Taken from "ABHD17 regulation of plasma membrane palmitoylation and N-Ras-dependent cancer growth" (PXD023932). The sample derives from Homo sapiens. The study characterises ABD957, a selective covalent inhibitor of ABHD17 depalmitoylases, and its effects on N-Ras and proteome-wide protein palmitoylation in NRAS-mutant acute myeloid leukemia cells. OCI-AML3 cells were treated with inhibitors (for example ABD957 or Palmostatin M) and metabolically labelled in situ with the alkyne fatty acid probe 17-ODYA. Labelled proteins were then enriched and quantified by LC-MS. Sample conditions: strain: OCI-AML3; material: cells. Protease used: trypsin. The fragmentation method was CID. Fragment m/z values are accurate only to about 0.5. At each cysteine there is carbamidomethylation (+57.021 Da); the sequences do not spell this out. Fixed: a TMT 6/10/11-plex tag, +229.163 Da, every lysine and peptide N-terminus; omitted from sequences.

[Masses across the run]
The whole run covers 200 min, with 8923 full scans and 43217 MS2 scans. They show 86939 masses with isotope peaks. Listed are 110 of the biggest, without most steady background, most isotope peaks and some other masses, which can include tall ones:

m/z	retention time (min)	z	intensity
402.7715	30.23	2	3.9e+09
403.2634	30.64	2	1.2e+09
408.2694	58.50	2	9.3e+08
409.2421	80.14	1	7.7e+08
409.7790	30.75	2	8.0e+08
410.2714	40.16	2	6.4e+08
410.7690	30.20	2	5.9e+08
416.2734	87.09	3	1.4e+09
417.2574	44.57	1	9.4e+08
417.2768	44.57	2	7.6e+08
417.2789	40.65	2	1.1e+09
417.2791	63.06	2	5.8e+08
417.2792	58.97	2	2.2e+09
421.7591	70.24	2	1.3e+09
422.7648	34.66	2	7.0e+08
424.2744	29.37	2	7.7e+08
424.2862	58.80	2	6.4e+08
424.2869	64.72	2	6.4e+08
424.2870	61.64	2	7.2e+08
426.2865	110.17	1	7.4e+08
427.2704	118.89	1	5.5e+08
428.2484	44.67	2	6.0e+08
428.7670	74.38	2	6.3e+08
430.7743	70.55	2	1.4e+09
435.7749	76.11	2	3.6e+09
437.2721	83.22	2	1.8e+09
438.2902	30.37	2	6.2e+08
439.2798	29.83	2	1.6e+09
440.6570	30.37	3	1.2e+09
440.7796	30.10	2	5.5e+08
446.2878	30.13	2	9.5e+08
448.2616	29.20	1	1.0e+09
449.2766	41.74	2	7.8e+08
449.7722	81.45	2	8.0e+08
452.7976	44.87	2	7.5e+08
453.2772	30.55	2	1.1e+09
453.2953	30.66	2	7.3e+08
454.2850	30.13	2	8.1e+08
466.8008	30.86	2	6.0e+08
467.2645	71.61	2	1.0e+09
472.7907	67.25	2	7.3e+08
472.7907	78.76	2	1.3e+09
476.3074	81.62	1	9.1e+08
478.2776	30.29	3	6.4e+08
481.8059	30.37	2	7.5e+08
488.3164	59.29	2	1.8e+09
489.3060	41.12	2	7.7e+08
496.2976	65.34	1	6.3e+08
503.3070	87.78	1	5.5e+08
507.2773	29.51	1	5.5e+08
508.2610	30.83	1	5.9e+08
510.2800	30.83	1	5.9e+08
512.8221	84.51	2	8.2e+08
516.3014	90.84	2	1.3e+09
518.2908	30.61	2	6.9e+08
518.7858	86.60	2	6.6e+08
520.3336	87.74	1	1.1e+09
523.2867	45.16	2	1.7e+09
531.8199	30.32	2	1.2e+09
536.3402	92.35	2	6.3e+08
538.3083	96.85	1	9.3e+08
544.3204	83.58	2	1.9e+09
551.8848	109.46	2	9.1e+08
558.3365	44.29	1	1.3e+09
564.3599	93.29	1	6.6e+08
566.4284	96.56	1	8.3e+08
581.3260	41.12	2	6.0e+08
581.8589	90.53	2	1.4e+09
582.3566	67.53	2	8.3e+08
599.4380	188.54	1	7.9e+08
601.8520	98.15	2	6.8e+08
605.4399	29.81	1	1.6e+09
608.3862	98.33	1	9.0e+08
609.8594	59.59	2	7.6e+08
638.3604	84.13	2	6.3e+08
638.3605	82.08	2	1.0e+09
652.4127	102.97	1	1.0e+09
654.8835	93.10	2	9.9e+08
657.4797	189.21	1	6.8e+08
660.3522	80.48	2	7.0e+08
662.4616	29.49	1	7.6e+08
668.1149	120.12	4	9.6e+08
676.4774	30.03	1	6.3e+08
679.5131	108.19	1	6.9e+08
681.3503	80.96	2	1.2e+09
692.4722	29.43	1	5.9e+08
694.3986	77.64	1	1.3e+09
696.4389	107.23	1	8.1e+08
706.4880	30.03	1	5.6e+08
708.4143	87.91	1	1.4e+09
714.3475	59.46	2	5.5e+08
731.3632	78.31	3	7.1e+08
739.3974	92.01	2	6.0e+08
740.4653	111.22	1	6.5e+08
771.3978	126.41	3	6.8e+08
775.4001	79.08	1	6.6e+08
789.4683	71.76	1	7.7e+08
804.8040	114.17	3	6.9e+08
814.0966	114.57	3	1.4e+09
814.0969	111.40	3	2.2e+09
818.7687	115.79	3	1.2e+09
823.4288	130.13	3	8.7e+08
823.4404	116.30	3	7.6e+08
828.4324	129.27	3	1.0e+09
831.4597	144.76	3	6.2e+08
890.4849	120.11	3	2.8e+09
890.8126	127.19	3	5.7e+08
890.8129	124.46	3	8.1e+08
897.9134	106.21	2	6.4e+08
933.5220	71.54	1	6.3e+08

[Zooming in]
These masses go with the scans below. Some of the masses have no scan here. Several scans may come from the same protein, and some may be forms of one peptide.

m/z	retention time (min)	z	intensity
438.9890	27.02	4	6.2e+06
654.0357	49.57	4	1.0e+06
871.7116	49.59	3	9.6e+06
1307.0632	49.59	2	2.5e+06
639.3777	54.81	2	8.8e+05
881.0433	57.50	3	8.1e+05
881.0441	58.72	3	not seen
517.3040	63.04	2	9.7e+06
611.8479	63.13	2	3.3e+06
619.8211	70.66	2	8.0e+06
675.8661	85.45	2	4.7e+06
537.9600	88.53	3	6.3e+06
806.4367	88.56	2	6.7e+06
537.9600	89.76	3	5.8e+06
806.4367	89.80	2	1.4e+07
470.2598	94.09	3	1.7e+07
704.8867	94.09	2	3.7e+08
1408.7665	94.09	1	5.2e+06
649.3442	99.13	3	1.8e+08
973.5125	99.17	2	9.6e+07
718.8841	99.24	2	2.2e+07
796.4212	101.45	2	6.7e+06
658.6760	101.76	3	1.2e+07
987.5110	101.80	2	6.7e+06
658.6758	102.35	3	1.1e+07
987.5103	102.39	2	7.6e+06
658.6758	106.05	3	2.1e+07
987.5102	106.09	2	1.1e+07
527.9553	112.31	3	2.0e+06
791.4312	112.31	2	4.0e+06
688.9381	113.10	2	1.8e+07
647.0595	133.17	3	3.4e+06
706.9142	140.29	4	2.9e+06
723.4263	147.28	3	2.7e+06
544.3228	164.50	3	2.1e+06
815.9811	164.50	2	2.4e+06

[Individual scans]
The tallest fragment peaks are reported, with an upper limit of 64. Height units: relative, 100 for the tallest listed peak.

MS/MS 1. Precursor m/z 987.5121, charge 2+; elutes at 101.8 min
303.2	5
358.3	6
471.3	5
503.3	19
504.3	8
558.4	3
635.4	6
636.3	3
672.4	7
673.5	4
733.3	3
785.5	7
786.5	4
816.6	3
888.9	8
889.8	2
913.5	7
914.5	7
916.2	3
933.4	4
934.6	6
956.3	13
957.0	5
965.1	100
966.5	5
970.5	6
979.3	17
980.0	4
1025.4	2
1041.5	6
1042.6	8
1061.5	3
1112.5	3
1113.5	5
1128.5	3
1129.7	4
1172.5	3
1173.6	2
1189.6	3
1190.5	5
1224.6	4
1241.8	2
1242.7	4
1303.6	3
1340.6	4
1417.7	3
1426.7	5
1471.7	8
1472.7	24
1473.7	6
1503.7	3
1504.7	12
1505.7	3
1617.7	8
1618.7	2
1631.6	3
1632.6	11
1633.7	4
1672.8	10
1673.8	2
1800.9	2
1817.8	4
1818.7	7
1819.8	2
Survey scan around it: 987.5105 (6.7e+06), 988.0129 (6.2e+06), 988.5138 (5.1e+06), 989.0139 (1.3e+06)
Possible sequences:
1. QISNLQQSIS[+27.9949]DAEQR | probable
From: Keratin, type II cytoskeletal 1 (KRT1, P04264) (or a close relative), a common contaminant
Ions assigned:
m/z 303.2: y(2)
m/z 503.3: y(4)
m/z 733.3: y(6)
m/z 933.4: y(8)
m/z 1061.5: y(9)
m/z 1189.6: y(10)
m/z 1503.7: y(13)
m/z 358.3: b(1)
m/z 471.3: b(2)
m/z 558.4: b(3)
m/z 672.4: b(4)
m/z 785.5: b(5)
m/z 913.5: b(6)
m/z 1041.5: b(7)
m/z 1128.5: b(8)
m/z 1241.8: b(9)
m/z 1471.7: b(11)
m/z 1172.5: y(10)-NH3
m/z 1224.6: b(9)-NH3
m/z 979.3: p-NH3²⁺
m/z 504.3: y(4) iso1
m/z 673.5: b(4) iso1
m/z 786.5: b(5) iso1
m/z 1173.6: y(10)-NH3 iso1

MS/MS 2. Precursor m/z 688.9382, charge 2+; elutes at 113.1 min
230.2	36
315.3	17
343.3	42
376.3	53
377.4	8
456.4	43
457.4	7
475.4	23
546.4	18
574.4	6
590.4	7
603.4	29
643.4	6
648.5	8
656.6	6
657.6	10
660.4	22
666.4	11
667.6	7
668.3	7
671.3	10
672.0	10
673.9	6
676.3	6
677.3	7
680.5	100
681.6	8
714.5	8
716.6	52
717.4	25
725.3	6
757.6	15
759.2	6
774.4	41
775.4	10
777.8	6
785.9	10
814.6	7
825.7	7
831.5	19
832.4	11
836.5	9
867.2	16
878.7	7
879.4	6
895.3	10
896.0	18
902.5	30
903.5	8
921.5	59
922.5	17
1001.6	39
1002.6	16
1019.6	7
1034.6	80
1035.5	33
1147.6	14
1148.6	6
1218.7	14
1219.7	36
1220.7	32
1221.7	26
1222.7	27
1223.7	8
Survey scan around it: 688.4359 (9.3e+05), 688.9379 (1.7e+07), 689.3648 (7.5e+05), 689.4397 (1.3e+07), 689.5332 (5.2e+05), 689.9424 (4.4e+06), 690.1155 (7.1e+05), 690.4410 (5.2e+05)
Possible sequences:
1. ILFNNAVK | confident
From: Asparagine synthetase [glutamine-hydrolyzing] (ASNS, P08243)
Ions assigned:
m/z 376.3: y(1)
m/z 475.4: y(2)
m/z 546.4: y(3)
m/z 660.4: y(4)
m/z 774.4: y(5)
m/z 921.5: y(6)
m/z 1034.6: y(7)
m/z 343.3: b(1)
m/z 456.4: b(2)
m/z 603.4: b(3)
m/z 717.4: b(4)
m/z 831.5: b(5)
m/z 902.5: b(6)
m/z 1001.6: b(7)
m/z 643.4: y(4)-NH3
m/z 814.6: b(5)-NH3
m/z 315.3: a(1)
m/z 377.4: y(1) iso1
m/z 775.4: y(5) iso1
m/z 832.4: b(5) iso1
m/z 903.5: b(6) iso1
m/z 922.5: y(6) iso1
m/z 1002.6: b(7) iso1
m/z 1035.5: y(7) iso1

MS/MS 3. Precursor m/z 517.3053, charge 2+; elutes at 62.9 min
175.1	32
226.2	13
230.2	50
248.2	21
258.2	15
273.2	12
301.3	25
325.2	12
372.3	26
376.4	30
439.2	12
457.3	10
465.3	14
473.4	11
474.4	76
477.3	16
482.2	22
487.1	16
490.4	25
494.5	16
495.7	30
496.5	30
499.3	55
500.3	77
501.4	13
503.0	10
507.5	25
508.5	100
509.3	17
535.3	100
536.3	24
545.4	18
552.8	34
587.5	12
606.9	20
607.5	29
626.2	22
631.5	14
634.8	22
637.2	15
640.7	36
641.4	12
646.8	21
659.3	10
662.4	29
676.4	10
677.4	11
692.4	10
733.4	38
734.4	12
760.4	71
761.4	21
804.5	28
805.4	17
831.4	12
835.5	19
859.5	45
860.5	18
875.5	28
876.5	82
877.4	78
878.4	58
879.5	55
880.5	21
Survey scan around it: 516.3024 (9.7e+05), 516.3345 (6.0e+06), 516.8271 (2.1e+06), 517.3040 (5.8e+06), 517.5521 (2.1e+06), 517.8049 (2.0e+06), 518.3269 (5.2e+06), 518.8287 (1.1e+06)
Possible sequences:
1. AAYPQVR | probable
From: Diacylglycerol lipase-beta (DAGLB, Q8NCG7)
Ions assigned:
m/z 175.1: y(1)
m/z 499.3: y(4)
m/z 662.4: y(5)
m/z 733.4: y(6)
m/z 301.3: b(1)
m/z 372.3: b(2)
m/z 535.3: b(3)
m/z 760.4: b(5)
m/z 859.5: b(6)
m/z 482.2: y(4)-NH3
m/z 273.2: a(1)
m/z 508.5: p-H2O²⁺
m/z 536.3: b(3) iso1
m/z 734.4: y(6) iso1
m/z 761.4: b(5) iso1
m/z 860.5: b(6) iso1

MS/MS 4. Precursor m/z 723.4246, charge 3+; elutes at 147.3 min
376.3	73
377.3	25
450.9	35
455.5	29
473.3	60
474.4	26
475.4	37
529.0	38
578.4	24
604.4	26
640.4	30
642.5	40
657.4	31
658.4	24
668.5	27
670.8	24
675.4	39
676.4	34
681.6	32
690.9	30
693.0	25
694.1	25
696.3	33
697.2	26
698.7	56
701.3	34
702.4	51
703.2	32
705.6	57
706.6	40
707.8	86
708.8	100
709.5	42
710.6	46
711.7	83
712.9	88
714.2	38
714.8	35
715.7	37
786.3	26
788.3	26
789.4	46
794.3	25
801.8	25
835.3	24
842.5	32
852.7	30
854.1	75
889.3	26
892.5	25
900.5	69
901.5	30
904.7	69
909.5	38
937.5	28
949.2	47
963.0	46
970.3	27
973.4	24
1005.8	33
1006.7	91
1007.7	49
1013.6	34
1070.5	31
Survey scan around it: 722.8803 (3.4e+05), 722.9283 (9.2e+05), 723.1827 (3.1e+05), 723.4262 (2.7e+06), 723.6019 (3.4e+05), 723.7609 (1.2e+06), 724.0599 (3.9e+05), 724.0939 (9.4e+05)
Possible sequences:
1. MTPGNLGIVFGPTLLRPR | probable
From: Rho GTPase-activating protein 45 (ARHGAP45, Q92619)
Ions assigned:
m/z 852.7: y(7)
m/z 909.5: y(8)
m/z 455.5: y(8)²⁺
m/z 529.0: y(9)²⁺
m/z 578.4: y(10)²⁺
m/z 854.1: y(16)²⁺
m/z 904.7: y(17)²⁺
m/z 900.5: b(7)
m/z 1013.6: b(8)
m/z 707.8: b(12)²⁺
m/z 949.2: b(16)²⁺
m/z 892.5: y(8)-NH3
m/z 901.5: b(7) iso1

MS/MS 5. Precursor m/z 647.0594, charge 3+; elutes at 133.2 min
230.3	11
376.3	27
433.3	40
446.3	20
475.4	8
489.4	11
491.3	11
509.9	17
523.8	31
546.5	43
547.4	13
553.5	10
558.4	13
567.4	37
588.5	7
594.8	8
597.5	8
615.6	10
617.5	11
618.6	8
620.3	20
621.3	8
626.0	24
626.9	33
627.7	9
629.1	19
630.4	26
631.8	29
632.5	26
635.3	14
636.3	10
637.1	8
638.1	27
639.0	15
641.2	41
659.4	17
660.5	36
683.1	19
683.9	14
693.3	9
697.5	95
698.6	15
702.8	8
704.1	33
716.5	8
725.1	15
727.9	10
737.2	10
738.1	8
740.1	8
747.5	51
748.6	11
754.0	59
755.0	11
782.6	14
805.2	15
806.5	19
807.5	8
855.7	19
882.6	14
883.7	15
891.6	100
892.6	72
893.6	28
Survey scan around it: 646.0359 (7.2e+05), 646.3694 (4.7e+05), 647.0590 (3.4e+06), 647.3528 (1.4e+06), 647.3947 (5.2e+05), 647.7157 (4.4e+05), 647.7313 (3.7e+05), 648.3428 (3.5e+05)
Possible sequences:
1. TDKGWSFLLGK | confident
From: Leucyl-cystinyl aminopeptidase (LNPEP, Q9UIQ6)
Ions assigned:
m/z 376.3: y(1)
m/z 433.3: y(2)
m/z 546.5: y(3)
m/z 659.4: y(4)
m/z 806.5: y(5)
m/z 747.5: y(9)²⁺
m/z 805.2: y(10)²⁺
m/z 446.3: b(2)
m/z 523.8: b(5)²⁺
m/z 567.4: b(6)²⁺
m/z 697.5: b(8)²⁺
m/z 754.0: b(9)²⁺
m/z 782.6: b(10)²⁺
m/z 558.4: b(6)-H2O²⁺
m/z 547.4: y(3) iso1
m/z 807.5: y(5) iso1

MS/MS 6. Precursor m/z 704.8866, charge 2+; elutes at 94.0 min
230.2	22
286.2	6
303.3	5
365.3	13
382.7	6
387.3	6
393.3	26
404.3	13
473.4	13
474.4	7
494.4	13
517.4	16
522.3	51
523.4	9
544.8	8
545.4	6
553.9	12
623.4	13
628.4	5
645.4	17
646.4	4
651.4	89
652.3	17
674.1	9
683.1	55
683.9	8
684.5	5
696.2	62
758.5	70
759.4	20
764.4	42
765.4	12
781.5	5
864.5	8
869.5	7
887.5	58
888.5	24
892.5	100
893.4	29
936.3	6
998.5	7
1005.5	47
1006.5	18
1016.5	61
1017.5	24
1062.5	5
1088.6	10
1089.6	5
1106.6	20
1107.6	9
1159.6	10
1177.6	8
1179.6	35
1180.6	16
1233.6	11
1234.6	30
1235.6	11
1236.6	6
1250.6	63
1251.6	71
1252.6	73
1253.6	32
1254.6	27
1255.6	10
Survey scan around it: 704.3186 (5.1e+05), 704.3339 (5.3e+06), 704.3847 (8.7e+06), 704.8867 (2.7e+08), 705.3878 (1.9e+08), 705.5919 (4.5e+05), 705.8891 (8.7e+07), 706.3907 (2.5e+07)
Possible sequences:
1. YEELQITAGR | confident
From: Keratin, type II cytoskeletal 1 (KRT1, P04264) (or a close relative), a common contaminant
Ions assigned:
m/z 303.3: y(3)
m/z 404.3: y(4)
m/z 517.4: y(5)
m/z 645.4: y(6)
m/z 758.5: y(7)
m/z 887.5: y(8)
m/z 1016.5: y(9)
m/z 393.3: b(1)
m/z 522.3: b(2)
m/z 651.4: b(3)
m/z 764.4: b(4)
m/z 892.5: b(5)
m/z 1005.5: b(6)
m/z 1106.6: b(7)
m/z 1177.6: b(8)
m/z 1234.6: b(9)
m/z 286.2: y(3)-NH3
m/z 387.3: y(4)-NH3
m/z 628.4: y(6)-NH3
m/z 869.5: y(8)-H2O
m/z 998.5: y(9)-H2O
m/z 1088.6: b(7)-H2O
m/z 1159.6: b(8)-H2O
m/z 365.3: a(1)
m/z 494.4: a(2)
m/z 623.4: a(3)
m/z 864.5: a(5)
m/z 696.2: p-H2O²⁺
m/z 523.4: b(2) iso1
m/z 646.4: y(6) iso1
m/z 652.3: b(3) iso1
m/z 759.4: y(7) iso1
m/z 765.4: b(4) iso1
m/z 888.5: y(8) iso1
m/z 893.4: b(5) iso1
m/z 1006.5: b(6) iso1
m/z 1017.5: y(9) iso1
m/z 1107.6: b(7) iso1
m/z 1235.6: b(9) iso1

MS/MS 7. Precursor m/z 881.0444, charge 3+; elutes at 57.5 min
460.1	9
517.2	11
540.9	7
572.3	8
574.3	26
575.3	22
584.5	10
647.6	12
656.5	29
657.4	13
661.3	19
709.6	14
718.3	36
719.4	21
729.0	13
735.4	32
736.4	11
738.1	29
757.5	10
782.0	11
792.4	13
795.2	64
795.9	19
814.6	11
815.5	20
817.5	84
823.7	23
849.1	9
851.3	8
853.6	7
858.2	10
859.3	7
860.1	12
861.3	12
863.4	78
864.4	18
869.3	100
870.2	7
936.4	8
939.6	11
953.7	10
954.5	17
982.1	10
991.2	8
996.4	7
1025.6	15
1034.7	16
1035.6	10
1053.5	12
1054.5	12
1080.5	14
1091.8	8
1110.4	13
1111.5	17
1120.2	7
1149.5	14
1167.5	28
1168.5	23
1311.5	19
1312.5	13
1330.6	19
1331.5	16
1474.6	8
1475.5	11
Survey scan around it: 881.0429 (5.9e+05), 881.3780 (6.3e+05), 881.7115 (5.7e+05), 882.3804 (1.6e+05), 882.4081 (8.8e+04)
Possible sequences:
1. GGGGGGYGSGGSSYGSGGGS[+27.9949]YGSGGGGGGGR | probable
From: Keratin, type II cytoskeletal 1 (KRT1, P04264) (or a close relative), a common contaminant
Ions assigned:
m/z 460.1: y(6)
m/z 517.2: y(7)
m/z 574.3: y(8)
m/z 661.3: y(9)
m/z 718.3: y(10)
m/z 996.4: y(12)
m/z 1053.5: y(13)
m/z 1110.4: y(14)
m/z 1311.5: y(17)
m/z 656.5: y(17)²⁺
m/z 853.6: y(21)²⁺
m/z 572.3: b(6)
m/z 735.4: b(7)
m/z 792.4: b(8)
m/z 936.4: b(10)
m/z 1080.5: b(12)
m/z 540.9: b(12)²⁺
m/z 1330.6: b(14)
m/z 795.2: b(18)²⁺
m/z 991.2: b(22)²⁺
m/z 1034.7: b(23)²⁺
m/z 1120.2: b(26)²⁺
m/z 863.4: y(11)-H2O
m/z 861.3: b(9)-H2O
m/z 757.5: b(17)-H2O²⁺
m/z 814.6: b(19)-H2O²⁺
m/z 982.1: b(22)-H2O²⁺
m/z 1025.6: b(23)-H2O²⁺
m/z 584.5: y(15)²⁺ or b(13)²⁺
m/z 729.0: b(16)-H2O²⁺ or y(18)-H2O²⁺
m/z 738.1: y(18)²⁺ or b(16)²⁺
m/z 1167.5: y(15) or b(13)
m/z 719.4: y(10) iso1
m/z 736.4: b(7) iso1
m/z 1312.5: y(17) iso1
m/z 1331.5: b(14) iso1

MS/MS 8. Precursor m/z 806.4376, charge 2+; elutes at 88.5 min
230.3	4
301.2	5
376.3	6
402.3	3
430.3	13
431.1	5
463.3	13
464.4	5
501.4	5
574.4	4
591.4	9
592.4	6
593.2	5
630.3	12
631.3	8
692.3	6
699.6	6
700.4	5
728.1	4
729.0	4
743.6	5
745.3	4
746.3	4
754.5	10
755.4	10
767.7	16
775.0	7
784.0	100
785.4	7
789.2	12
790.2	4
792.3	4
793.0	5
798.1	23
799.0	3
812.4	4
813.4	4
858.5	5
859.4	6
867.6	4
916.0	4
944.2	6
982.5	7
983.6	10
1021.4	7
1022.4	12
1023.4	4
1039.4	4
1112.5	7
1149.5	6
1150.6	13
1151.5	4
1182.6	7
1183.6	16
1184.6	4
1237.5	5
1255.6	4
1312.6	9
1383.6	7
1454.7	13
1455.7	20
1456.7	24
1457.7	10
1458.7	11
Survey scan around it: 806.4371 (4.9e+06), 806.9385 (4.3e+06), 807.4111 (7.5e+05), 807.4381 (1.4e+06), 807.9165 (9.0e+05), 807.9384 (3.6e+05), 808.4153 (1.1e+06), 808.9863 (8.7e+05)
Possible sequences:
1. AEAES[+27.9949]LYQSK | probable
From: Keratin, type II cytoskeletal 1 (KRT1, P04264) (or a close relative), a common contaminant
Ions assigned:
m/z 376.3: y(1)
m/z 463.3: y(2)
m/z 591.4: y(3)
m/z 754.5: y(4)
m/z 867.6: y(5)
m/z 982.5: y(6)
m/z 1182.6: y(8)
m/z 301.2: b(1)
m/z 430.3: b(2)
m/z 501.4: b(3)
m/z 630.3: b(4)
m/z 745.3: b(5)
m/z 858.5: b(6)
m/z 1021.4: b(7)
m/z 1149.5: b(8)
m/z 574.4: y(3)-NH3
m/z 402.3: a(2)
m/z 464.4: y(2) iso1

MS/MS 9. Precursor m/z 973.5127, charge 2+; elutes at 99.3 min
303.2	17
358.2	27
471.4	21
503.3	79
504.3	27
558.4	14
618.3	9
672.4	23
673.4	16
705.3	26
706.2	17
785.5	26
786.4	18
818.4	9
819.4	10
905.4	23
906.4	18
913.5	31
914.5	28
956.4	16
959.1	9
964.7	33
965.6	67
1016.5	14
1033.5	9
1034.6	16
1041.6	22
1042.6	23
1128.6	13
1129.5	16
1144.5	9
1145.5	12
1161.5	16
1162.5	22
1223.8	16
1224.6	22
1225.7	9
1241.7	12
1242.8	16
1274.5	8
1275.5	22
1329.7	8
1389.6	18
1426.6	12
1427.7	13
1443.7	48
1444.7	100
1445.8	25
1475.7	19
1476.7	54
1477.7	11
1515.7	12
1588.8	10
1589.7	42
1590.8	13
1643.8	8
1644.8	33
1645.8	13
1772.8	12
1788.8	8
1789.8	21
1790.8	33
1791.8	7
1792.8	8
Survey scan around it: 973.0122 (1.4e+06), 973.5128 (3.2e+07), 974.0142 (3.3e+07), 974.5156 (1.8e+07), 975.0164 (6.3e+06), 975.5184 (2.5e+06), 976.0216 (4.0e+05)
Relative to scan 1, this peptide measures about 28.00 Da lighter. Shared peaks include that scan's b(4), b(5), b(6), b(7), b(8), b(9), y(2) and y(4). Moved by the same mass: that scan's b(11) to 1443.7, y(6) to 705.3, y(8) to 905.4, y(9) to 1033.5, y(10) to 1161.5.
Possible sequences:
1. QISNLQQSISDAEQR | confident
From: Keratin, type II cytoskeletal 1 (KRT1, P04264) (or a close relative), a common contaminant
Ions assigned:
m/z 303.2: y(2)
m/z 503.3: y(4)
m/z 618.3: y(5)
m/z 705.3: y(6)
m/z 818.4: y(7)
m/z 905.4: y(8)
m/z 1033.5: y(9)
m/z 1161.5: y(10)
m/z 1274.5: y(11)
m/z 1475.7: y(13)
m/z 1588.8: y(14)
m/z 358.2: b(1)
m/z 471.4: b(2)
m/z 558.4: b(3)
m/z 672.4: b(4)
m/z 785.5: b(5)
m/z 913.5: b(6)
m/z 1041.6: b(7)
m/z 1128.6: b(8)
m/z 1241.7: b(9)
m/z 1443.7: b(11)
m/z 1643.8: b(13)
m/z 1016.5: y(9)-NH3
m/z 1144.5: y(10)-NH3
m/z 1224.6: b(9)-NH3
m/z 1426.6: b(11)-NH3
m/z 964.7: p-H2O²⁺
m/z 504.3: y(4) iso1
m/z 1225.7: b(9)-NH3 iso1
m/z 1427.7: b(11)-NH3 iso1

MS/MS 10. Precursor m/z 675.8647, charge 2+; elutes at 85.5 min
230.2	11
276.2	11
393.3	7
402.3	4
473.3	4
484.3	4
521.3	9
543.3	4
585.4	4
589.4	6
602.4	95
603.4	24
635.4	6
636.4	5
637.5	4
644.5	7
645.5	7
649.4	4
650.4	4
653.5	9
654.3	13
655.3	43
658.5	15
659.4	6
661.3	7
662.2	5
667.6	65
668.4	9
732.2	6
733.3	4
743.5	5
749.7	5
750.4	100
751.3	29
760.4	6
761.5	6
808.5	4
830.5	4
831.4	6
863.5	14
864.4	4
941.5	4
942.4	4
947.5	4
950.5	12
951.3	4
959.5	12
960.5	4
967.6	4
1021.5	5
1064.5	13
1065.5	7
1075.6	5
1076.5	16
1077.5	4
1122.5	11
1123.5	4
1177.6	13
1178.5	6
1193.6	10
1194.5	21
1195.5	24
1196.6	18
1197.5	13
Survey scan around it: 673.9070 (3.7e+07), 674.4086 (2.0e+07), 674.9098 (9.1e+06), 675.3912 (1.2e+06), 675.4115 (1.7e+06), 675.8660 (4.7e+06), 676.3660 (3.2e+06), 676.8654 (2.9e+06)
Possible sequences:
1. TAATSVWETR | probable
From: Diacylglycerol lipase-beta (DAGLB, Q8NCG7)
Ions assigned:
m/z 276.2: y(2)
m/z 402.3: b(2)
m/z 473.3: b(3)
m/z 661.3: b(5)
m/z 1075.6: b(8)

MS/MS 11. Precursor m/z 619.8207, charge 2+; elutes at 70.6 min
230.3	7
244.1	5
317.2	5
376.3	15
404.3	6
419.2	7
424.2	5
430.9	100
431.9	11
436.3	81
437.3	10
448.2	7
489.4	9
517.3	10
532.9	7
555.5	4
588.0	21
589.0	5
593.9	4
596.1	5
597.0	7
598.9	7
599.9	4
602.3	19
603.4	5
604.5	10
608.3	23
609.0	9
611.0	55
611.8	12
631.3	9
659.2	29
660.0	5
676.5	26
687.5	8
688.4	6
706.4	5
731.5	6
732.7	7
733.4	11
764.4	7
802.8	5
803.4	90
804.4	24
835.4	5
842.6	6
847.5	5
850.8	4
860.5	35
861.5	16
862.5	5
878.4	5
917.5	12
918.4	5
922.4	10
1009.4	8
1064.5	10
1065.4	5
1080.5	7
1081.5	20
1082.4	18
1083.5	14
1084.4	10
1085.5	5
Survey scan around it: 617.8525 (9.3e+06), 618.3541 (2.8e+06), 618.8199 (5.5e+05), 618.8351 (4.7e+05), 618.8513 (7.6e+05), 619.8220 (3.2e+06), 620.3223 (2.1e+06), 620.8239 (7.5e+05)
Possible sequences:
1. SSLNGDNFR | confident
From: Leucyl-cystinyl aminopeptidase (LNPEP, Q9UIQ6)
Ions assigned:
m/z 436.3: y(3)
m/z 608.3: y(5)
m/z 835.4: y(7)
m/z 922.4: y(8)
m/z 317.2: b(1)
m/z 404.3: b(2)
m/z 517.3: b(3)
m/z 631.3: b(4)
m/z 688.4: b(5)
m/z 803.4: b(6)
m/z 917.5: b(7)
m/z 1064.5: b(8)
m/z 419.2: y(3)-NH3
m/z 376.3: a(2)
m/z 489.4: a(3)
m/z 611.0: p-H2O²⁺
m/z 437.3: y(3) iso1
m/z 804.4: b(6) iso1
m/z 918.4: b(7) iso1
m/z 1065.4: b(8) iso1

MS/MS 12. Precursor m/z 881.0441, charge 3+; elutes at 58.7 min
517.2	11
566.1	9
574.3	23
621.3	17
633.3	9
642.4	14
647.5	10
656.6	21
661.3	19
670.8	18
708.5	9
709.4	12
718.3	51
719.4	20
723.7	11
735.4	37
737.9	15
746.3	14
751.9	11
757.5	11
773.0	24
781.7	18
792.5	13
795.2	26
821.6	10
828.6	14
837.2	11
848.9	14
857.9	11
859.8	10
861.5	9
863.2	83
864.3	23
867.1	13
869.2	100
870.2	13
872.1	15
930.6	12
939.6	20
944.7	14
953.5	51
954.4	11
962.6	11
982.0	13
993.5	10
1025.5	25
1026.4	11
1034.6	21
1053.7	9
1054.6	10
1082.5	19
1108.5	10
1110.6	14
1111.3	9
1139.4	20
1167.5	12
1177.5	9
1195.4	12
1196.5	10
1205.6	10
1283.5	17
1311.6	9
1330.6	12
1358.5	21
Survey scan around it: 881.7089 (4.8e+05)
Possible sequences:
1. GGGGGGYGSGGS[+27.9949]SYGSGGGSYGSGGGGGGGR | unlikely
2. GGGGGGYGSGGSS[+27.9949]YGSGGGSYGSGGGGGGGR | unlikely
Too few site-determining ions to place the modification firmly.
From: Keratin, type II cytoskeletal 1 (KRT1, P04264) (or a close relative), a common contaminant, if the peptide is right
Ions assigned, assuming the first:
m/z 517.2: y(7)
m/z 574.3: y(8)
m/z 661.3: y(9)
m/z 718.3: y(10)
m/z 1082.5: y(14)
m/z 1139.4: y(15)
m/z 1283.5: y(17)
m/z 642.4: y(17)²⁺
m/z 723.7: y(18)²⁺
m/z 735.4: b(7)
m/z 792.5: b(8)
m/z 993.5: b(11)
m/z 1108.5: b(12)
m/z 1195.4: b(13)
m/z 1358.5: b(14)
m/z 708.5: b(15)²⁺
m/z 751.9: b(16)²⁺
m/z 962.6: b(21)²⁺
m/z 1034.6: b(23)²⁺
m/z 1205.6: b(29)²⁺
m/z 953.5: b(21)-H2O²⁺ or y(24)²⁺
m/z 1025.5: y(13) or b(23)-H2O²⁺
m/z 1177.5: b(13)-H2O or b(28)²⁺
m/z 719.4: y(10) iso1
m/z 1196.5: b(13) iso1

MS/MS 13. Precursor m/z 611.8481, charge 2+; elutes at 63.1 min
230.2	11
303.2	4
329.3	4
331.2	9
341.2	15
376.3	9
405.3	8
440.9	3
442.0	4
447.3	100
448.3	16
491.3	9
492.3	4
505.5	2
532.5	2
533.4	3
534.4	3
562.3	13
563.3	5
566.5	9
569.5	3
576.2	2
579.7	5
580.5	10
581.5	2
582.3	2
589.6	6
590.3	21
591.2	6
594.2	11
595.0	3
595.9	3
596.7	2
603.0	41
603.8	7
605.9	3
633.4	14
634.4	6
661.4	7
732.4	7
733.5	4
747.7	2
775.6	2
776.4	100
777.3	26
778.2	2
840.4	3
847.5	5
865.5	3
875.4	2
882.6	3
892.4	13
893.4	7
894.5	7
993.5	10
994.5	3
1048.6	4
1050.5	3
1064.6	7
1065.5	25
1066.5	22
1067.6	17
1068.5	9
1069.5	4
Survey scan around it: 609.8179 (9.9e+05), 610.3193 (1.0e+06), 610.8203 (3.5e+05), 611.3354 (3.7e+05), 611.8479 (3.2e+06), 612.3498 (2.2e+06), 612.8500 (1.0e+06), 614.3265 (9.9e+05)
Possible sequences:
1. TCVADAK | confident
From: Rho GTPase-activating protein 45 (ARHGAP45, Q92619)
Ions assigned:
m/z 376.3: y(1)
m/z 447.3: y(2)
m/z 633.4: y(4)
m/z 732.4: y(5)
m/z 892.4: y(6)
m/z 331.2: b(1)
m/z 491.3: b(2)
m/z 590.3: b(3)
m/z 661.4: b(4)
m/z 776.4: b(5)
m/z 847.5: b(6)
m/z 875.4: y(6)-NH3
m/z 303.2: a(1)
m/z 562.3: y(3) or a(3)
m/z 603.0: p-H2O²⁺
m/z 448.3: y(2) iso1
m/z 492.3: b(2) iso1
m/z 591.2: b(3) iso1
m/z 634.4: y(4) iso1
m/z 733.5: y(5) iso1
m/z 777.3: b(5) iso1
m/z 893.4: y(6) iso1

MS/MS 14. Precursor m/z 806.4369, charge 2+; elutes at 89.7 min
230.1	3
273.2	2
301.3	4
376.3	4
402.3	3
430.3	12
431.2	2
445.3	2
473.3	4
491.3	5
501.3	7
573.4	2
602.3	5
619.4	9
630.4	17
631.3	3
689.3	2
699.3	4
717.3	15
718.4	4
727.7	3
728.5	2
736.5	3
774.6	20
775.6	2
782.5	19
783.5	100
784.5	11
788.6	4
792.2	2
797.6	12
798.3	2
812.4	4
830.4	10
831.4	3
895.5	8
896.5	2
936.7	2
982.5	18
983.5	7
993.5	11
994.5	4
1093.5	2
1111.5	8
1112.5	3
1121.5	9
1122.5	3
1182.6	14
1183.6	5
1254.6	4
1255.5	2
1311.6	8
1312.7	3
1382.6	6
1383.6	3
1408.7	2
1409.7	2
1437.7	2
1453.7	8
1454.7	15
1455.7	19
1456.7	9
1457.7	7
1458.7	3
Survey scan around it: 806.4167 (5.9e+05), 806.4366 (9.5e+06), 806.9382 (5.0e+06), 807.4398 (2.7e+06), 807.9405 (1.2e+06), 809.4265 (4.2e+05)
The same precursor as scan 8. A modification may sit on another residue here, which would move the fragments between the two sites. The peaks in common include scan 8's b(1), b(2), b(3), b(4), y(1), y(6) and y(8).
Possible sequences:
1. AEAESLYQS[+27.9949]K | probable
From: Keratin, type II cytoskeletal 1 (KRT1, P04264) (or a close relative), a common contaminant
Ions assigned:
m/z 376.3: y(1)
m/z 491.3: y(2)
m/z 619.4: y(3)
m/z 782.5: y(4)
m/z 895.5: y(5)
m/z 982.5: y(6)
m/z 1111.5: y(7)
m/z 1182.6: y(8)
m/z 1311.6: y(9)
m/z 301.3: b(1)
m/z 430.3: b(2)
m/z 501.3: b(3)
m/z 630.4: b(4)
m/z 717.3: b(5)
m/z 830.4: b(6)
m/z 993.5: b(7)
m/z 1121.5: b(8)
m/z 699.3: b(5)-H2O
m/z 812.4: b(6)-H2O
m/z 273.2: a(1)
m/z 402.3: a(2)
m/z 689.3: a(5)
m/z 797.6: p-H2O²⁺
m/z 431.2: b(2) iso1
m/z 631.3: b(4) iso1
m/z 718.4: b(5) iso1
m/z 831.4: b(6) iso1
m/z 896.5: y(5) iso1
m/z 983.5: y(6) iso1
m/z 994.5: b(7) iso1
m/z 1112.5: y(7) iso1
m/z 1122.5: b(8) iso1
m/z 1183.6: y(8) iso1
m/z 1312.7: y(9) iso1

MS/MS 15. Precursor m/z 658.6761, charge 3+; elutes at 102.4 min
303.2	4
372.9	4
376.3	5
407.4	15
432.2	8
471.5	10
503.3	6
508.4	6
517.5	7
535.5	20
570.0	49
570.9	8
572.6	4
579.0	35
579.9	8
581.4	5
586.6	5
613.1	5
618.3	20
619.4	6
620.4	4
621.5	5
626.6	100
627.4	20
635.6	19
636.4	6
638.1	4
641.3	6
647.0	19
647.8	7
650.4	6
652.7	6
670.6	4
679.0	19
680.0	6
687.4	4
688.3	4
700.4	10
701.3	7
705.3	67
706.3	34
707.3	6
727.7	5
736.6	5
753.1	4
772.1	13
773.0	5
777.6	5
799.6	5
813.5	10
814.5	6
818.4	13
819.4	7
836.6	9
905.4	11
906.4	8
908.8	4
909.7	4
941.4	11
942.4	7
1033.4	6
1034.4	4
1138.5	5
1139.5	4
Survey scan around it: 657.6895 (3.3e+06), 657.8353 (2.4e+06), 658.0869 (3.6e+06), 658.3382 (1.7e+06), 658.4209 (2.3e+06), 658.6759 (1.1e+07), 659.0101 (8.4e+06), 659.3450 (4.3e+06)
Compared with scan 9, the neutral mass is about 28.00 Da heavier. Recurring here: that scan's y(2), y(4), y(5), y(6), y(7), y(8) and y(9). Moved by the same mass: that scan's b(4) to 700.4, b(5) to 813.5, b(6) to 941.4.
Possible sequences:
1. QIS[+27.9949]NLQQSISDAEQR | probable
From: Keratin, type II cytoskeletal 1 (KRT1, P04264) (or a close relative), a common contaminant
Ions assigned:
m/z 303.2: y(2)
m/z 432.2: y(3)
m/z 503.3: y(4)
m/z 618.3: y(5)
m/z 705.3: y(6)
m/z 818.4: y(7)
m/z 905.4: y(8)
m/z 1033.4: y(9)
m/z 517.5: y(9)²⁺
m/z 581.4: y(10)²⁺
m/z 700.4: b(4)
m/z 813.5: b(5)
m/z 407.4: b(5)²⁺
m/z 941.4: b(6)
m/z 535.5: b(7)²⁺
m/z 579.0: b(8)²⁺
m/z 635.6: b(9)²⁺
m/z 679.0: b(10)²⁺
m/z 736.6: b(11)²⁺
m/z 772.1: b(12)²⁺
m/z 836.6: b(13)²⁺
m/z 687.4: y(6)-H2O
m/z 688.3: y(6)-NH3
m/z 570.0: b(8)-H2O²⁺
m/z 626.6: b(9)-H2O²⁺
m/z 471.5: b(2) or b(6)²⁺
m/z 619.4: y(5) iso1
m/z 706.3: y(6) iso1
m/z 814.5: b(5) iso1
m/z 819.4: y(7) iso1
m/z 942.4: b(6) iso1
m/z 1034.4: y(9) iso1

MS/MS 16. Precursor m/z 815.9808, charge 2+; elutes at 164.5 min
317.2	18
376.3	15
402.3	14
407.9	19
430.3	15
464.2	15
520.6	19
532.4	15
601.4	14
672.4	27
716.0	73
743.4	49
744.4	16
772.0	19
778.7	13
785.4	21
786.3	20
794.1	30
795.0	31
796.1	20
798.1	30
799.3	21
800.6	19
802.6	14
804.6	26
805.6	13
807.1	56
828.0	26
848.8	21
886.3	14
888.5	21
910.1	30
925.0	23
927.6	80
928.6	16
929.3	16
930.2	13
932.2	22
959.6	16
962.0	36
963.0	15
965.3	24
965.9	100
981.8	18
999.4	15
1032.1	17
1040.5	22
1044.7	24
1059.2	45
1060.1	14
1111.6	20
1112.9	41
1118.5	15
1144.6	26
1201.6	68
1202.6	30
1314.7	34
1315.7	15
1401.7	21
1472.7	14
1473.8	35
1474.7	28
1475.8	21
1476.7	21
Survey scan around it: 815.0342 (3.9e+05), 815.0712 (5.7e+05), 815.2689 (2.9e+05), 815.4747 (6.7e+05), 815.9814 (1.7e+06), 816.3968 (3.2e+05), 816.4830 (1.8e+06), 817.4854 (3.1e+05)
Possible sequences:
1. SLGGGAAALLATMLR | confident
From: Diacylglycerol lipase-beta (DAGLB, Q8NCG7)
Ions assigned:
m/z 888.5: y(8)
m/z 959.6: y(9)
m/z 1144.6: y(12)
m/z 1201.6: y(13)
m/z 1314.7: y(14)
m/z 317.2: b(1)
m/z 430.3: b(2)
m/z 672.4: b(6)
m/z 743.4: b(7)
m/z 927.6: b(9)
m/z 1040.5: b(10)
m/z 1111.6: b(11)
m/z 402.3: a(2)
m/z 601.4: b(5) or y(13)²⁺
m/z 807.1: p-H2O²⁺
m/z 744.4: b(7) iso1
m/z 928.6: b(9) iso1
m/z 1202.6: y(13) iso1
m/z 1315.7: y(14) iso1

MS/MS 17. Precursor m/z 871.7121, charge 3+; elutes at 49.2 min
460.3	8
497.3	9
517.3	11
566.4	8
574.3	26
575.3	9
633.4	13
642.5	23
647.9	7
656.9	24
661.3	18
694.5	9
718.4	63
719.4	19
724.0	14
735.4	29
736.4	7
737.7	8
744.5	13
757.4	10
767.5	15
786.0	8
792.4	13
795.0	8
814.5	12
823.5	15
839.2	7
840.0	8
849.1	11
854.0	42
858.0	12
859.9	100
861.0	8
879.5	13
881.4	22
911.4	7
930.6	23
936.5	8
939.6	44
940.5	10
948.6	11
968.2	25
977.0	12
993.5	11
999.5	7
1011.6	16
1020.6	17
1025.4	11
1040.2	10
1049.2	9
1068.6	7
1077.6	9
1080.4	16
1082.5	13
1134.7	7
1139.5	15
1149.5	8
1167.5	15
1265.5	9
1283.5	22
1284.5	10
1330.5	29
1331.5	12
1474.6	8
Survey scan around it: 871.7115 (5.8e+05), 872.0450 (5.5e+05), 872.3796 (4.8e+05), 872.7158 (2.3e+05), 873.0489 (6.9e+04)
Against scan 7, the neutral mass is about 28.00 Da lighter. Shared peaks include scan 7's b(12), b(14), b(18)²⁺, y(6), y(7), y(8), y(9) and y(10). Moved by the same mass, divided by the ion's charge: scan 7's b(22)²⁺ to 977.0, b(23)²⁺ to 1020.6, y(13) to 1025.4, y(14) to 1082.5, y(17) to 1283.5.
Possible sequences:
1. GGGGGGYGSGGSSYGSGGGSYGSGGGGGGGR | confident
From: Keratin, type II cytoskeletal 1 (KRT1, P04264) (or a close relative), a common contaminant
Ions assigned:
m/z 460.3: y(6)
m/z 517.3: y(7)
m/z 574.3: y(8)
m/z 661.3: y(9)
m/z 718.4: y(10)
m/z 881.4: y(11)
m/z 1025.4: y(13)
m/z 1082.5: y(14)
m/z 1139.5: y(15)
m/z 1283.5: y(17)
m/z 642.5: y(17)²⁺
m/z 724.0: y(18)²⁺
m/z 767.5: y(19)²⁺
m/z 839.2: y(21)²⁺
m/z 911.4: y(23)²⁺
m/z 735.4: b(7)
m/z 792.4: b(8)
m/z 879.5: b(9)
m/z 936.5: b(10)
m/z 993.5: b(11)
m/z 1080.4: b(12)
m/z 1167.5: b(13)
m/z 1330.5: b(14)
m/z 694.5: b(15)²⁺
m/z 1474.6: b(16)
m/z 737.7: b(16)²⁺
m/z 795.0: b(18)²⁺
m/z 823.5: b(19)²⁺
m/z 948.6: b(21)²⁺
m/z 977.0: b(22)²⁺
m/z 1020.6: b(23)²⁺
m/z 1049.2: b(24)²⁺
m/z 1077.6: b(25)²⁺
m/z 1134.7: b(27)²⁺
m/z 1265.5: y(17)-H2O
m/z 633.4: y(17)-H2O²⁺
m/z 1149.5: b(13)-H2O
m/z 757.4: b(17)-H2O²⁺
m/z 786.0: b(18)-H2O²⁺
m/z 814.5: b(19)-H2O²⁺
m/z 858.0: b(20)-H2O²⁺
m/z 1011.6: b(23)-H2O²⁺
m/z 1068.6: b(25)-H2O²⁺
m/z 497.3: b(5)-H2O or b(11)²⁺
m/z 939.6: b(21)-H2O²⁺ or y(24)²⁺
m/z 575.3: y(8) iso1
m/z 719.4: y(10) iso1
m/z 736.4: b(7) iso1
m/z 1284.5: y(17) iso1
m/z 1331.5: b(14) iso1

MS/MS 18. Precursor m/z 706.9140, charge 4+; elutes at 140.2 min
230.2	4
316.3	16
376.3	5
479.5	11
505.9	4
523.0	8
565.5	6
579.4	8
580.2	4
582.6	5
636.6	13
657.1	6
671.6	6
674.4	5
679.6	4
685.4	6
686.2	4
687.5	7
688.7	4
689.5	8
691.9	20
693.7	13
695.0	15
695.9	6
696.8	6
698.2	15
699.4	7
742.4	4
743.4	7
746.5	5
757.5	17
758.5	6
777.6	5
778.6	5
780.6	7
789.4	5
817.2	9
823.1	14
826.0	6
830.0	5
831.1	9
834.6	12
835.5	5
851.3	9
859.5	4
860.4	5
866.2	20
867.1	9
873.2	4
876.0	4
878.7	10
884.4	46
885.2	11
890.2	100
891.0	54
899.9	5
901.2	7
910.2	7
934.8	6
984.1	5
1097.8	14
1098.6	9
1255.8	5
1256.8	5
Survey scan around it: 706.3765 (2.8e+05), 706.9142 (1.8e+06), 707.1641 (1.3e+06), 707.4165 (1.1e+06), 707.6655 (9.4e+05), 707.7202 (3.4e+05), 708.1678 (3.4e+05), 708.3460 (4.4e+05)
Possible sequences:
1. EQIKSLNNQFASFIDKVR | confident
From: Keratin, type II cytoskeletal 1 (KRT1, P04264) (or a close relative), a common contaminant
Ions assigned:
m/z 316.3: y(3)²⁺
m/z 746.5: y(4)
m/z 859.5: y(5)
m/z 777.6: y(11)²⁺
m/z 834.6: y(12)²⁺
m/z 934.8: y(14)²⁺
m/z 823.1: y(17)³⁺
m/z 479.5: b(4)²⁺
m/z 523.0: b(5)²⁺
m/z 579.4: b(6)²⁺
m/z 636.6: b(7)²⁺
m/z 693.7: b(8)²⁺
m/z 757.5: b(9)²⁺
m/z 831.1: b(10)²⁺
m/z 910.2: b(12)²⁺
m/z 1097.8: b(15)²⁺
m/z 851.3: b(16)³⁺
m/z 884.4: b(17)³⁺

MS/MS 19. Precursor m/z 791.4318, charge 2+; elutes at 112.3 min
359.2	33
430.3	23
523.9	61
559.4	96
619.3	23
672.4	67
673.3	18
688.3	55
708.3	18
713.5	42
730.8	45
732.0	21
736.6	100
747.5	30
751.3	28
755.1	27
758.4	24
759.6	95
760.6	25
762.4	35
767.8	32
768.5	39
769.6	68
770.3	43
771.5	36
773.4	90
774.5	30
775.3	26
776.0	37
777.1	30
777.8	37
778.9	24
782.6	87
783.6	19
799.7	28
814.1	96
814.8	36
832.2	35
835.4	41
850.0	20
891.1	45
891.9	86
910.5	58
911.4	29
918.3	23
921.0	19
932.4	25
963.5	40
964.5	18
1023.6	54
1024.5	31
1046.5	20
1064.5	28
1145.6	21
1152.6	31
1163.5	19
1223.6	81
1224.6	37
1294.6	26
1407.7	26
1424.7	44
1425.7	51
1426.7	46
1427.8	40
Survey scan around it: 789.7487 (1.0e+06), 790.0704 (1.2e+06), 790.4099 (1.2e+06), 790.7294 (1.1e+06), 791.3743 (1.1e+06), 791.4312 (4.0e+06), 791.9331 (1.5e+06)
Possible sequences:
1. EAEIYQTVMLR | confident
From: TGF-beta receptor type-1 (TGFBR1, P36897) (or a close relative)
Ions assigned:
m/z 619.3: y(5)
m/z 747.5: y(6)
m/z 910.5: y(7)
m/z 1023.6: y(8)
m/z 1152.6: y(9)
m/z 1223.6: y(10)
m/z 359.2: b(1)
m/z 430.3: b(2)
m/z 559.4: b(3)
m/z 672.4: b(4)
m/z 835.4: b(5)
m/z 963.5: b(6)
m/z 1064.5: b(7)
m/z 1163.5: b(8)
m/z 1294.6: b(9)
m/z 1407.7: b(10)
m/z 1046.5: b(7)-H2O
m/z 1145.6: b(8)-H2O
m/z 782.6: p-H2O²⁺
m/z 673.3: b(4) iso1
m/z 911.4: y(7) iso1
m/z 964.5: b(6) iso1
m/z 1024.5: y(8) iso1
m/z 1224.6: y(10) iso1

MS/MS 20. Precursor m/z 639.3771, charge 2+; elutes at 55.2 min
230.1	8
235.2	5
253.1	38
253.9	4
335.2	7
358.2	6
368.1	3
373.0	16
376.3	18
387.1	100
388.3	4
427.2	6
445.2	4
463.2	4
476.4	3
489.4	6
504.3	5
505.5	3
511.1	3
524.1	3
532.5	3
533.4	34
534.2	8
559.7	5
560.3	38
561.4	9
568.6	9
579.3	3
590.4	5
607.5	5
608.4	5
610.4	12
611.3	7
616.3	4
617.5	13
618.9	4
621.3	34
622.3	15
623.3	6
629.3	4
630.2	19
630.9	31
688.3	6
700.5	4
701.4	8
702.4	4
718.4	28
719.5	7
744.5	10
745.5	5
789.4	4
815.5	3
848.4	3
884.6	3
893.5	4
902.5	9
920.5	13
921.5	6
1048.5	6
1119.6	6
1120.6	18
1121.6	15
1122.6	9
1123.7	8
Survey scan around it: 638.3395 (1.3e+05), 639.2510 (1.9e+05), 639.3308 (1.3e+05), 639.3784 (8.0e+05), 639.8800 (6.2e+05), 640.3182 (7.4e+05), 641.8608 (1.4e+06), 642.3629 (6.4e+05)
Possible sequences:
1. QSDQTIK | confident
From: Rho GTPase-activating protein 45 (ARHGAP45, Q92619)
Ions assigned:
m/z 376.3: y(1)
m/z 489.4: y(2)
m/z 590.4: y(3)
m/z 718.4: y(4)
m/z 920.5: y(6)
m/z 358.2: b(1)
m/z 445.2: b(2)
m/z 560.3: b(3)
m/z 688.3: b(4)
m/z 789.4: b(5)
m/z 902.5: b(6)
m/z 700.5: y(4)-H2O
m/z 701.4: y(4)-NH3
m/z 815.5: y(5)-H2O
m/z 427.2: b(2)-H2O
m/z 630.2: p-H2O²⁺
m/z 561.4: b(3) iso1
m/z 702.4: y(4)-NH3 iso1
m/z 719.5: y(4) iso1
m/z 921.5: y(6) iso1

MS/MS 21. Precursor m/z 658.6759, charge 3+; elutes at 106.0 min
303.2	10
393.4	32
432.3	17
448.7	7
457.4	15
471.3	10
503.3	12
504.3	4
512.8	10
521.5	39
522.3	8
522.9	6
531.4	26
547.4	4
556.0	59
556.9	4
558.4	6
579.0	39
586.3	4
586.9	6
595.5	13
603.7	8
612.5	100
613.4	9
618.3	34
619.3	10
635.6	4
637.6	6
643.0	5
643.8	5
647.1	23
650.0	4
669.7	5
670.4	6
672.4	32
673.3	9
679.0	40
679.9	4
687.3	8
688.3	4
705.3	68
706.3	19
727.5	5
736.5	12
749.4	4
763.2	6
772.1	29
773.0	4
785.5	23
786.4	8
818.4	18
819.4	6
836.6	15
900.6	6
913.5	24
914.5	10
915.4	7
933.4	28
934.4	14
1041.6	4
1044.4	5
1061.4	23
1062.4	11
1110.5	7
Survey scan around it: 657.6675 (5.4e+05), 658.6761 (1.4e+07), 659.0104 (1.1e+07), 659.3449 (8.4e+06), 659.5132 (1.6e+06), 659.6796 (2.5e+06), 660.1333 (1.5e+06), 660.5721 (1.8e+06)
The same precursor as scan 15, but 4 min later. A modification may sit on another residue here, which would move the fragments between the two sites. Recurring here: that scan's b(12)²⁺, b(13)²⁺, y(2), y(3), y(4), y(5), y(6) and y(7).
Possible sequences:
1. QISNLQQS[+27.9949]ISDAEQR | probable
From: Keratin, type II cytoskeletal 1 (KRT1, P04264) (or a close relative), a common contaminant
Ions assigned:
m/z 303.2: y(2)
m/z 432.3: y(3)
m/z 503.3: y(4)
m/z 618.3: y(5)
m/z 705.3: y(6)
m/z 818.4: y(7)
m/z 933.4: y(8)
m/z 1061.4: y(9)
m/z 531.4: y(9)²⁺
m/z 595.5: y(10)²⁺
m/z 471.3: b(2)
m/z 558.4: b(3)
m/z 672.4: b(4)
m/z 785.5: b(5)
m/z 393.4: b(5)²⁺
m/z 913.5: b(6)
m/z 457.4: b(6)²⁺
m/z 1041.6: b(7)
m/z 521.5: b(7)²⁺
m/z 579.0: b(8)²⁺
m/z 635.6: b(9)²⁺
m/z 679.0: b(10)²⁺
m/z 736.5: b(11)²⁺
m/z 772.1: b(12)²⁺
m/z 836.6: b(13)²⁺
m/z 900.6: b(14)²⁺
m/z 687.3: y(6)-H2O
m/z 586.3: y(10)-H2O²⁺
m/z 727.5: b(11)-H2O²⁺
m/z 504.3: y(4) iso1
m/z 619.3: y(5) iso1
m/z 673.3: b(4) iso1
m/z 706.3: y(6) iso1
m/z 786.4: b(5) iso1
m/z 819.4: y(7) iso1
m/z 914.5: b(6) iso1
m/z 934.4: y(8) iso1
m/z 1062.4: y(9) iso1

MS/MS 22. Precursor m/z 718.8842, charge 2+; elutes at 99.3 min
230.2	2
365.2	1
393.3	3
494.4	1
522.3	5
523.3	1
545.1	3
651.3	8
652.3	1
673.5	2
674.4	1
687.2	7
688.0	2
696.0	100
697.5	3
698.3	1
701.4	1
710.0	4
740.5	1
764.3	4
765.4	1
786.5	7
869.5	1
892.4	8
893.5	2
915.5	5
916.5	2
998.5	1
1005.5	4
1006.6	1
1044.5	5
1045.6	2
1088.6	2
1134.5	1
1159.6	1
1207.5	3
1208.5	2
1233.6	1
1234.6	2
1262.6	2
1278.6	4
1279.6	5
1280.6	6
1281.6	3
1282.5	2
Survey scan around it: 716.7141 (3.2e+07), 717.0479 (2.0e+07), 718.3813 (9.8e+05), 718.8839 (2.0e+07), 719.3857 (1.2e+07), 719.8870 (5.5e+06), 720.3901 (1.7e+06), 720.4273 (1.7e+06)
Relative to scan 6, this peptide measures about 28.00 Da heavier. Recurring here: that scan's b(1), b(2), b(3), b(4), b(5) and b(6). Shifted by that mass: scan 6's b(9) to 1262.6, y(6) to 673.5, y(7) to 786.5, y(8) to 915.5, y(9) to 1044.5.
Possible sequences:
1. YEELQIT[+27.9949]AGR | likely
From: Keratin, type II cytoskeletal 1 (KRT1, P04264) (or a close relative), a common contaminant, if the peptide is right
Ions assigned:
m/z 673.5: y(6)
m/z 786.5: y(7)
m/z 915.5: y(8)
m/z 1044.5: y(9)
m/z 393.3: b(1)
m/z 522.3: b(2)
m/z 651.3: b(3)
m/z 764.3: b(4)
m/z 892.4: b(5)
m/z 1005.5: b(6)
m/z 1262.6: b(9)
m/z 710.0: p-H2O²⁺
m/z 523.3: b(2) iso1
m/z 652.3: b(3) iso1
m/z 674.4: y(6) iso1
m/z 765.4: b(4) iso1
m/z 893.5: b(5) iso1
m/z 916.5: y(8) iso1
m/z 1006.6: b(6) iso1
m/z 1045.6: y(9) iso1

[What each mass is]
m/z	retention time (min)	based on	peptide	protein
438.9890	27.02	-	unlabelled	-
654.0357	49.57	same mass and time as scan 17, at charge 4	GGGGGGYGSGGSSYGSGGGSYGSGGGGGGGR	KRT1 (or a close relative), a contaminant
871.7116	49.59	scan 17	GGGGGGYGSGGSSYGSGGGSYGSGGGGGGGR	KRT1 (or a close relative), a contaminant
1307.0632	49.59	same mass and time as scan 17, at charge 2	GGGGGGYGSGGSSYGSGGGSYGSGGGGGGGR	KRT1 (or a close relative), a contaminant
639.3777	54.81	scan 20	QSDQTIK	ARHGAP45
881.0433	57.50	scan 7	GGGGGGYGSGGSSYGSGGGS[+27.9949]YGSGGGGGGGR	KRT1 (or a close relative), a contaminant
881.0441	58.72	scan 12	GGGGGGYGSGGS[+27.9949]SYGSGGGSYGSGGGGGGGR (only a guess)	KRT1 (or a close relative), a contaminant, if the peptide is right
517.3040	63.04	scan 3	AAYPQVR	DAGLB
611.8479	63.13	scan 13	TCVADAK	ARHGAP45
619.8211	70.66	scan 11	SSLNGDNFR	LNPEP
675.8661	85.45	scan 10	TAATSVWETR	DAGLB
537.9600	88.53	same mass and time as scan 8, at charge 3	AEAES[+27.9949]LYQSK	KRT1 (or a close relative), a contaminant
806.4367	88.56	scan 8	AEAES[+27.9949]LYQSK	KRT1 (or a close relative), a contaminant
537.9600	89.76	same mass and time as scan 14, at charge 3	AEAESLYQS[+27.9949]K	KRT1 (or a close relative), a contaminant
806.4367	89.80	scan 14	AEAESLYQS[+27.9949]K	KRT1 (or a close relative), a contaminant
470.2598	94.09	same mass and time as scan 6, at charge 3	YEELQITAGR	KRT1 (or a close relative), a contaminant
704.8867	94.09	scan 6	YEELQITAGR	KRT1 (or a close relative), a contaminant
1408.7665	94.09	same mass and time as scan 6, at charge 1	YEELQITAGR	KRT1 (or a close relative), a contaminant
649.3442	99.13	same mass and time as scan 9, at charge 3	QISNLQQSISDAEQR	KRT1 (or a close relative), a contaminant
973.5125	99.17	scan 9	QISNLQQSISDAEQR	KRT1 (or a close relative), a contaminant
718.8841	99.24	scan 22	YEELQIT[+27.9949]AGR (uncertain)	KRT1 (or a close relative), a contaminant, if the peptide is right
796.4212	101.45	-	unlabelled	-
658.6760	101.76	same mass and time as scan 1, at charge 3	QISNLQQSIS[+27.9949]DAEQR	KRT1 (or a close relative), a contaminant
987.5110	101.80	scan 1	QISNLQQSIS[+27.9949]DAEQR	KRT1 (or a close relative), a contaminant
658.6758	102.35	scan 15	QIS[+27.9949]NLQQSISDAEQR	KRT1 (or a close relative), a contaminant
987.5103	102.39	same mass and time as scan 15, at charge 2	QIS[+27.9949]NLQQSISDAEQR	KRT1 (or a close relative), a contaminant
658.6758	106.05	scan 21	QISNLQQS[+27.9949]ISDAEQR	KRT1 (or a close relative), a contaminant
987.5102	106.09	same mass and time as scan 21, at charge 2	QISNLQQS[+27.9949]ISDAEQR	KRT1 (or a close relative), a contaminant
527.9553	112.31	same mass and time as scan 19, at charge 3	EAEIYQTVMLR	TGFBR1 (or a close relative)
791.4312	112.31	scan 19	EAEIYQTVMLR	TGFBR1 (or a close relative)
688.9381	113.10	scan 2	ILFNNAVK	ASNS
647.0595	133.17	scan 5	TDKGWSFLLGK	LNPEP
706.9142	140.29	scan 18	EQIKSLNNQFASFIDKVR	KRT1 (or a close relative), a contaminant
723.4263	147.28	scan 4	MTPGNLGIVFGPTLLRPR	ARHGAP45
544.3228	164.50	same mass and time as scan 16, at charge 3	SLGGGAAALLATMLR	DAGLB
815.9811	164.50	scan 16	SLGGGAAALLATMLR	DAGLB

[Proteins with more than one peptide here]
- Scans 1, 6, 7, 8, 9, 14, 15, 17, 18 and 21: 5 peptides of Keratin, type II cytoskeletal 1 (KRT1, P04264), a common contaminant. These scans cover residues 182-199, 367-386, 418-432 and 519-549 of its 644 residues. 1 of the peptides could also come from a close relative. Scans 12 and 22 may belong here too.
- Scans 3, 10 and 16: 3 peptides of Diacylglycerol lipase-beta (DAGLB, Q8NCG7). These scans cover residues 187-196 and 443-464 of its 672 residues.
- Scans 4, 13 and 20: 3 peptides of Rho GTPase-activating protein 45 (ARHGAP45, Q92619). These scans cover residues 468-474, 497-503 and 925-942 of its 1136 residues.
- Scans 5 and 11: 2 peptides of Leucyl-cystinyl aminopeptidase (LNPEP, Q9UIQ6). These scans cover residues 870-880 and 912-920 of its 1025 residues.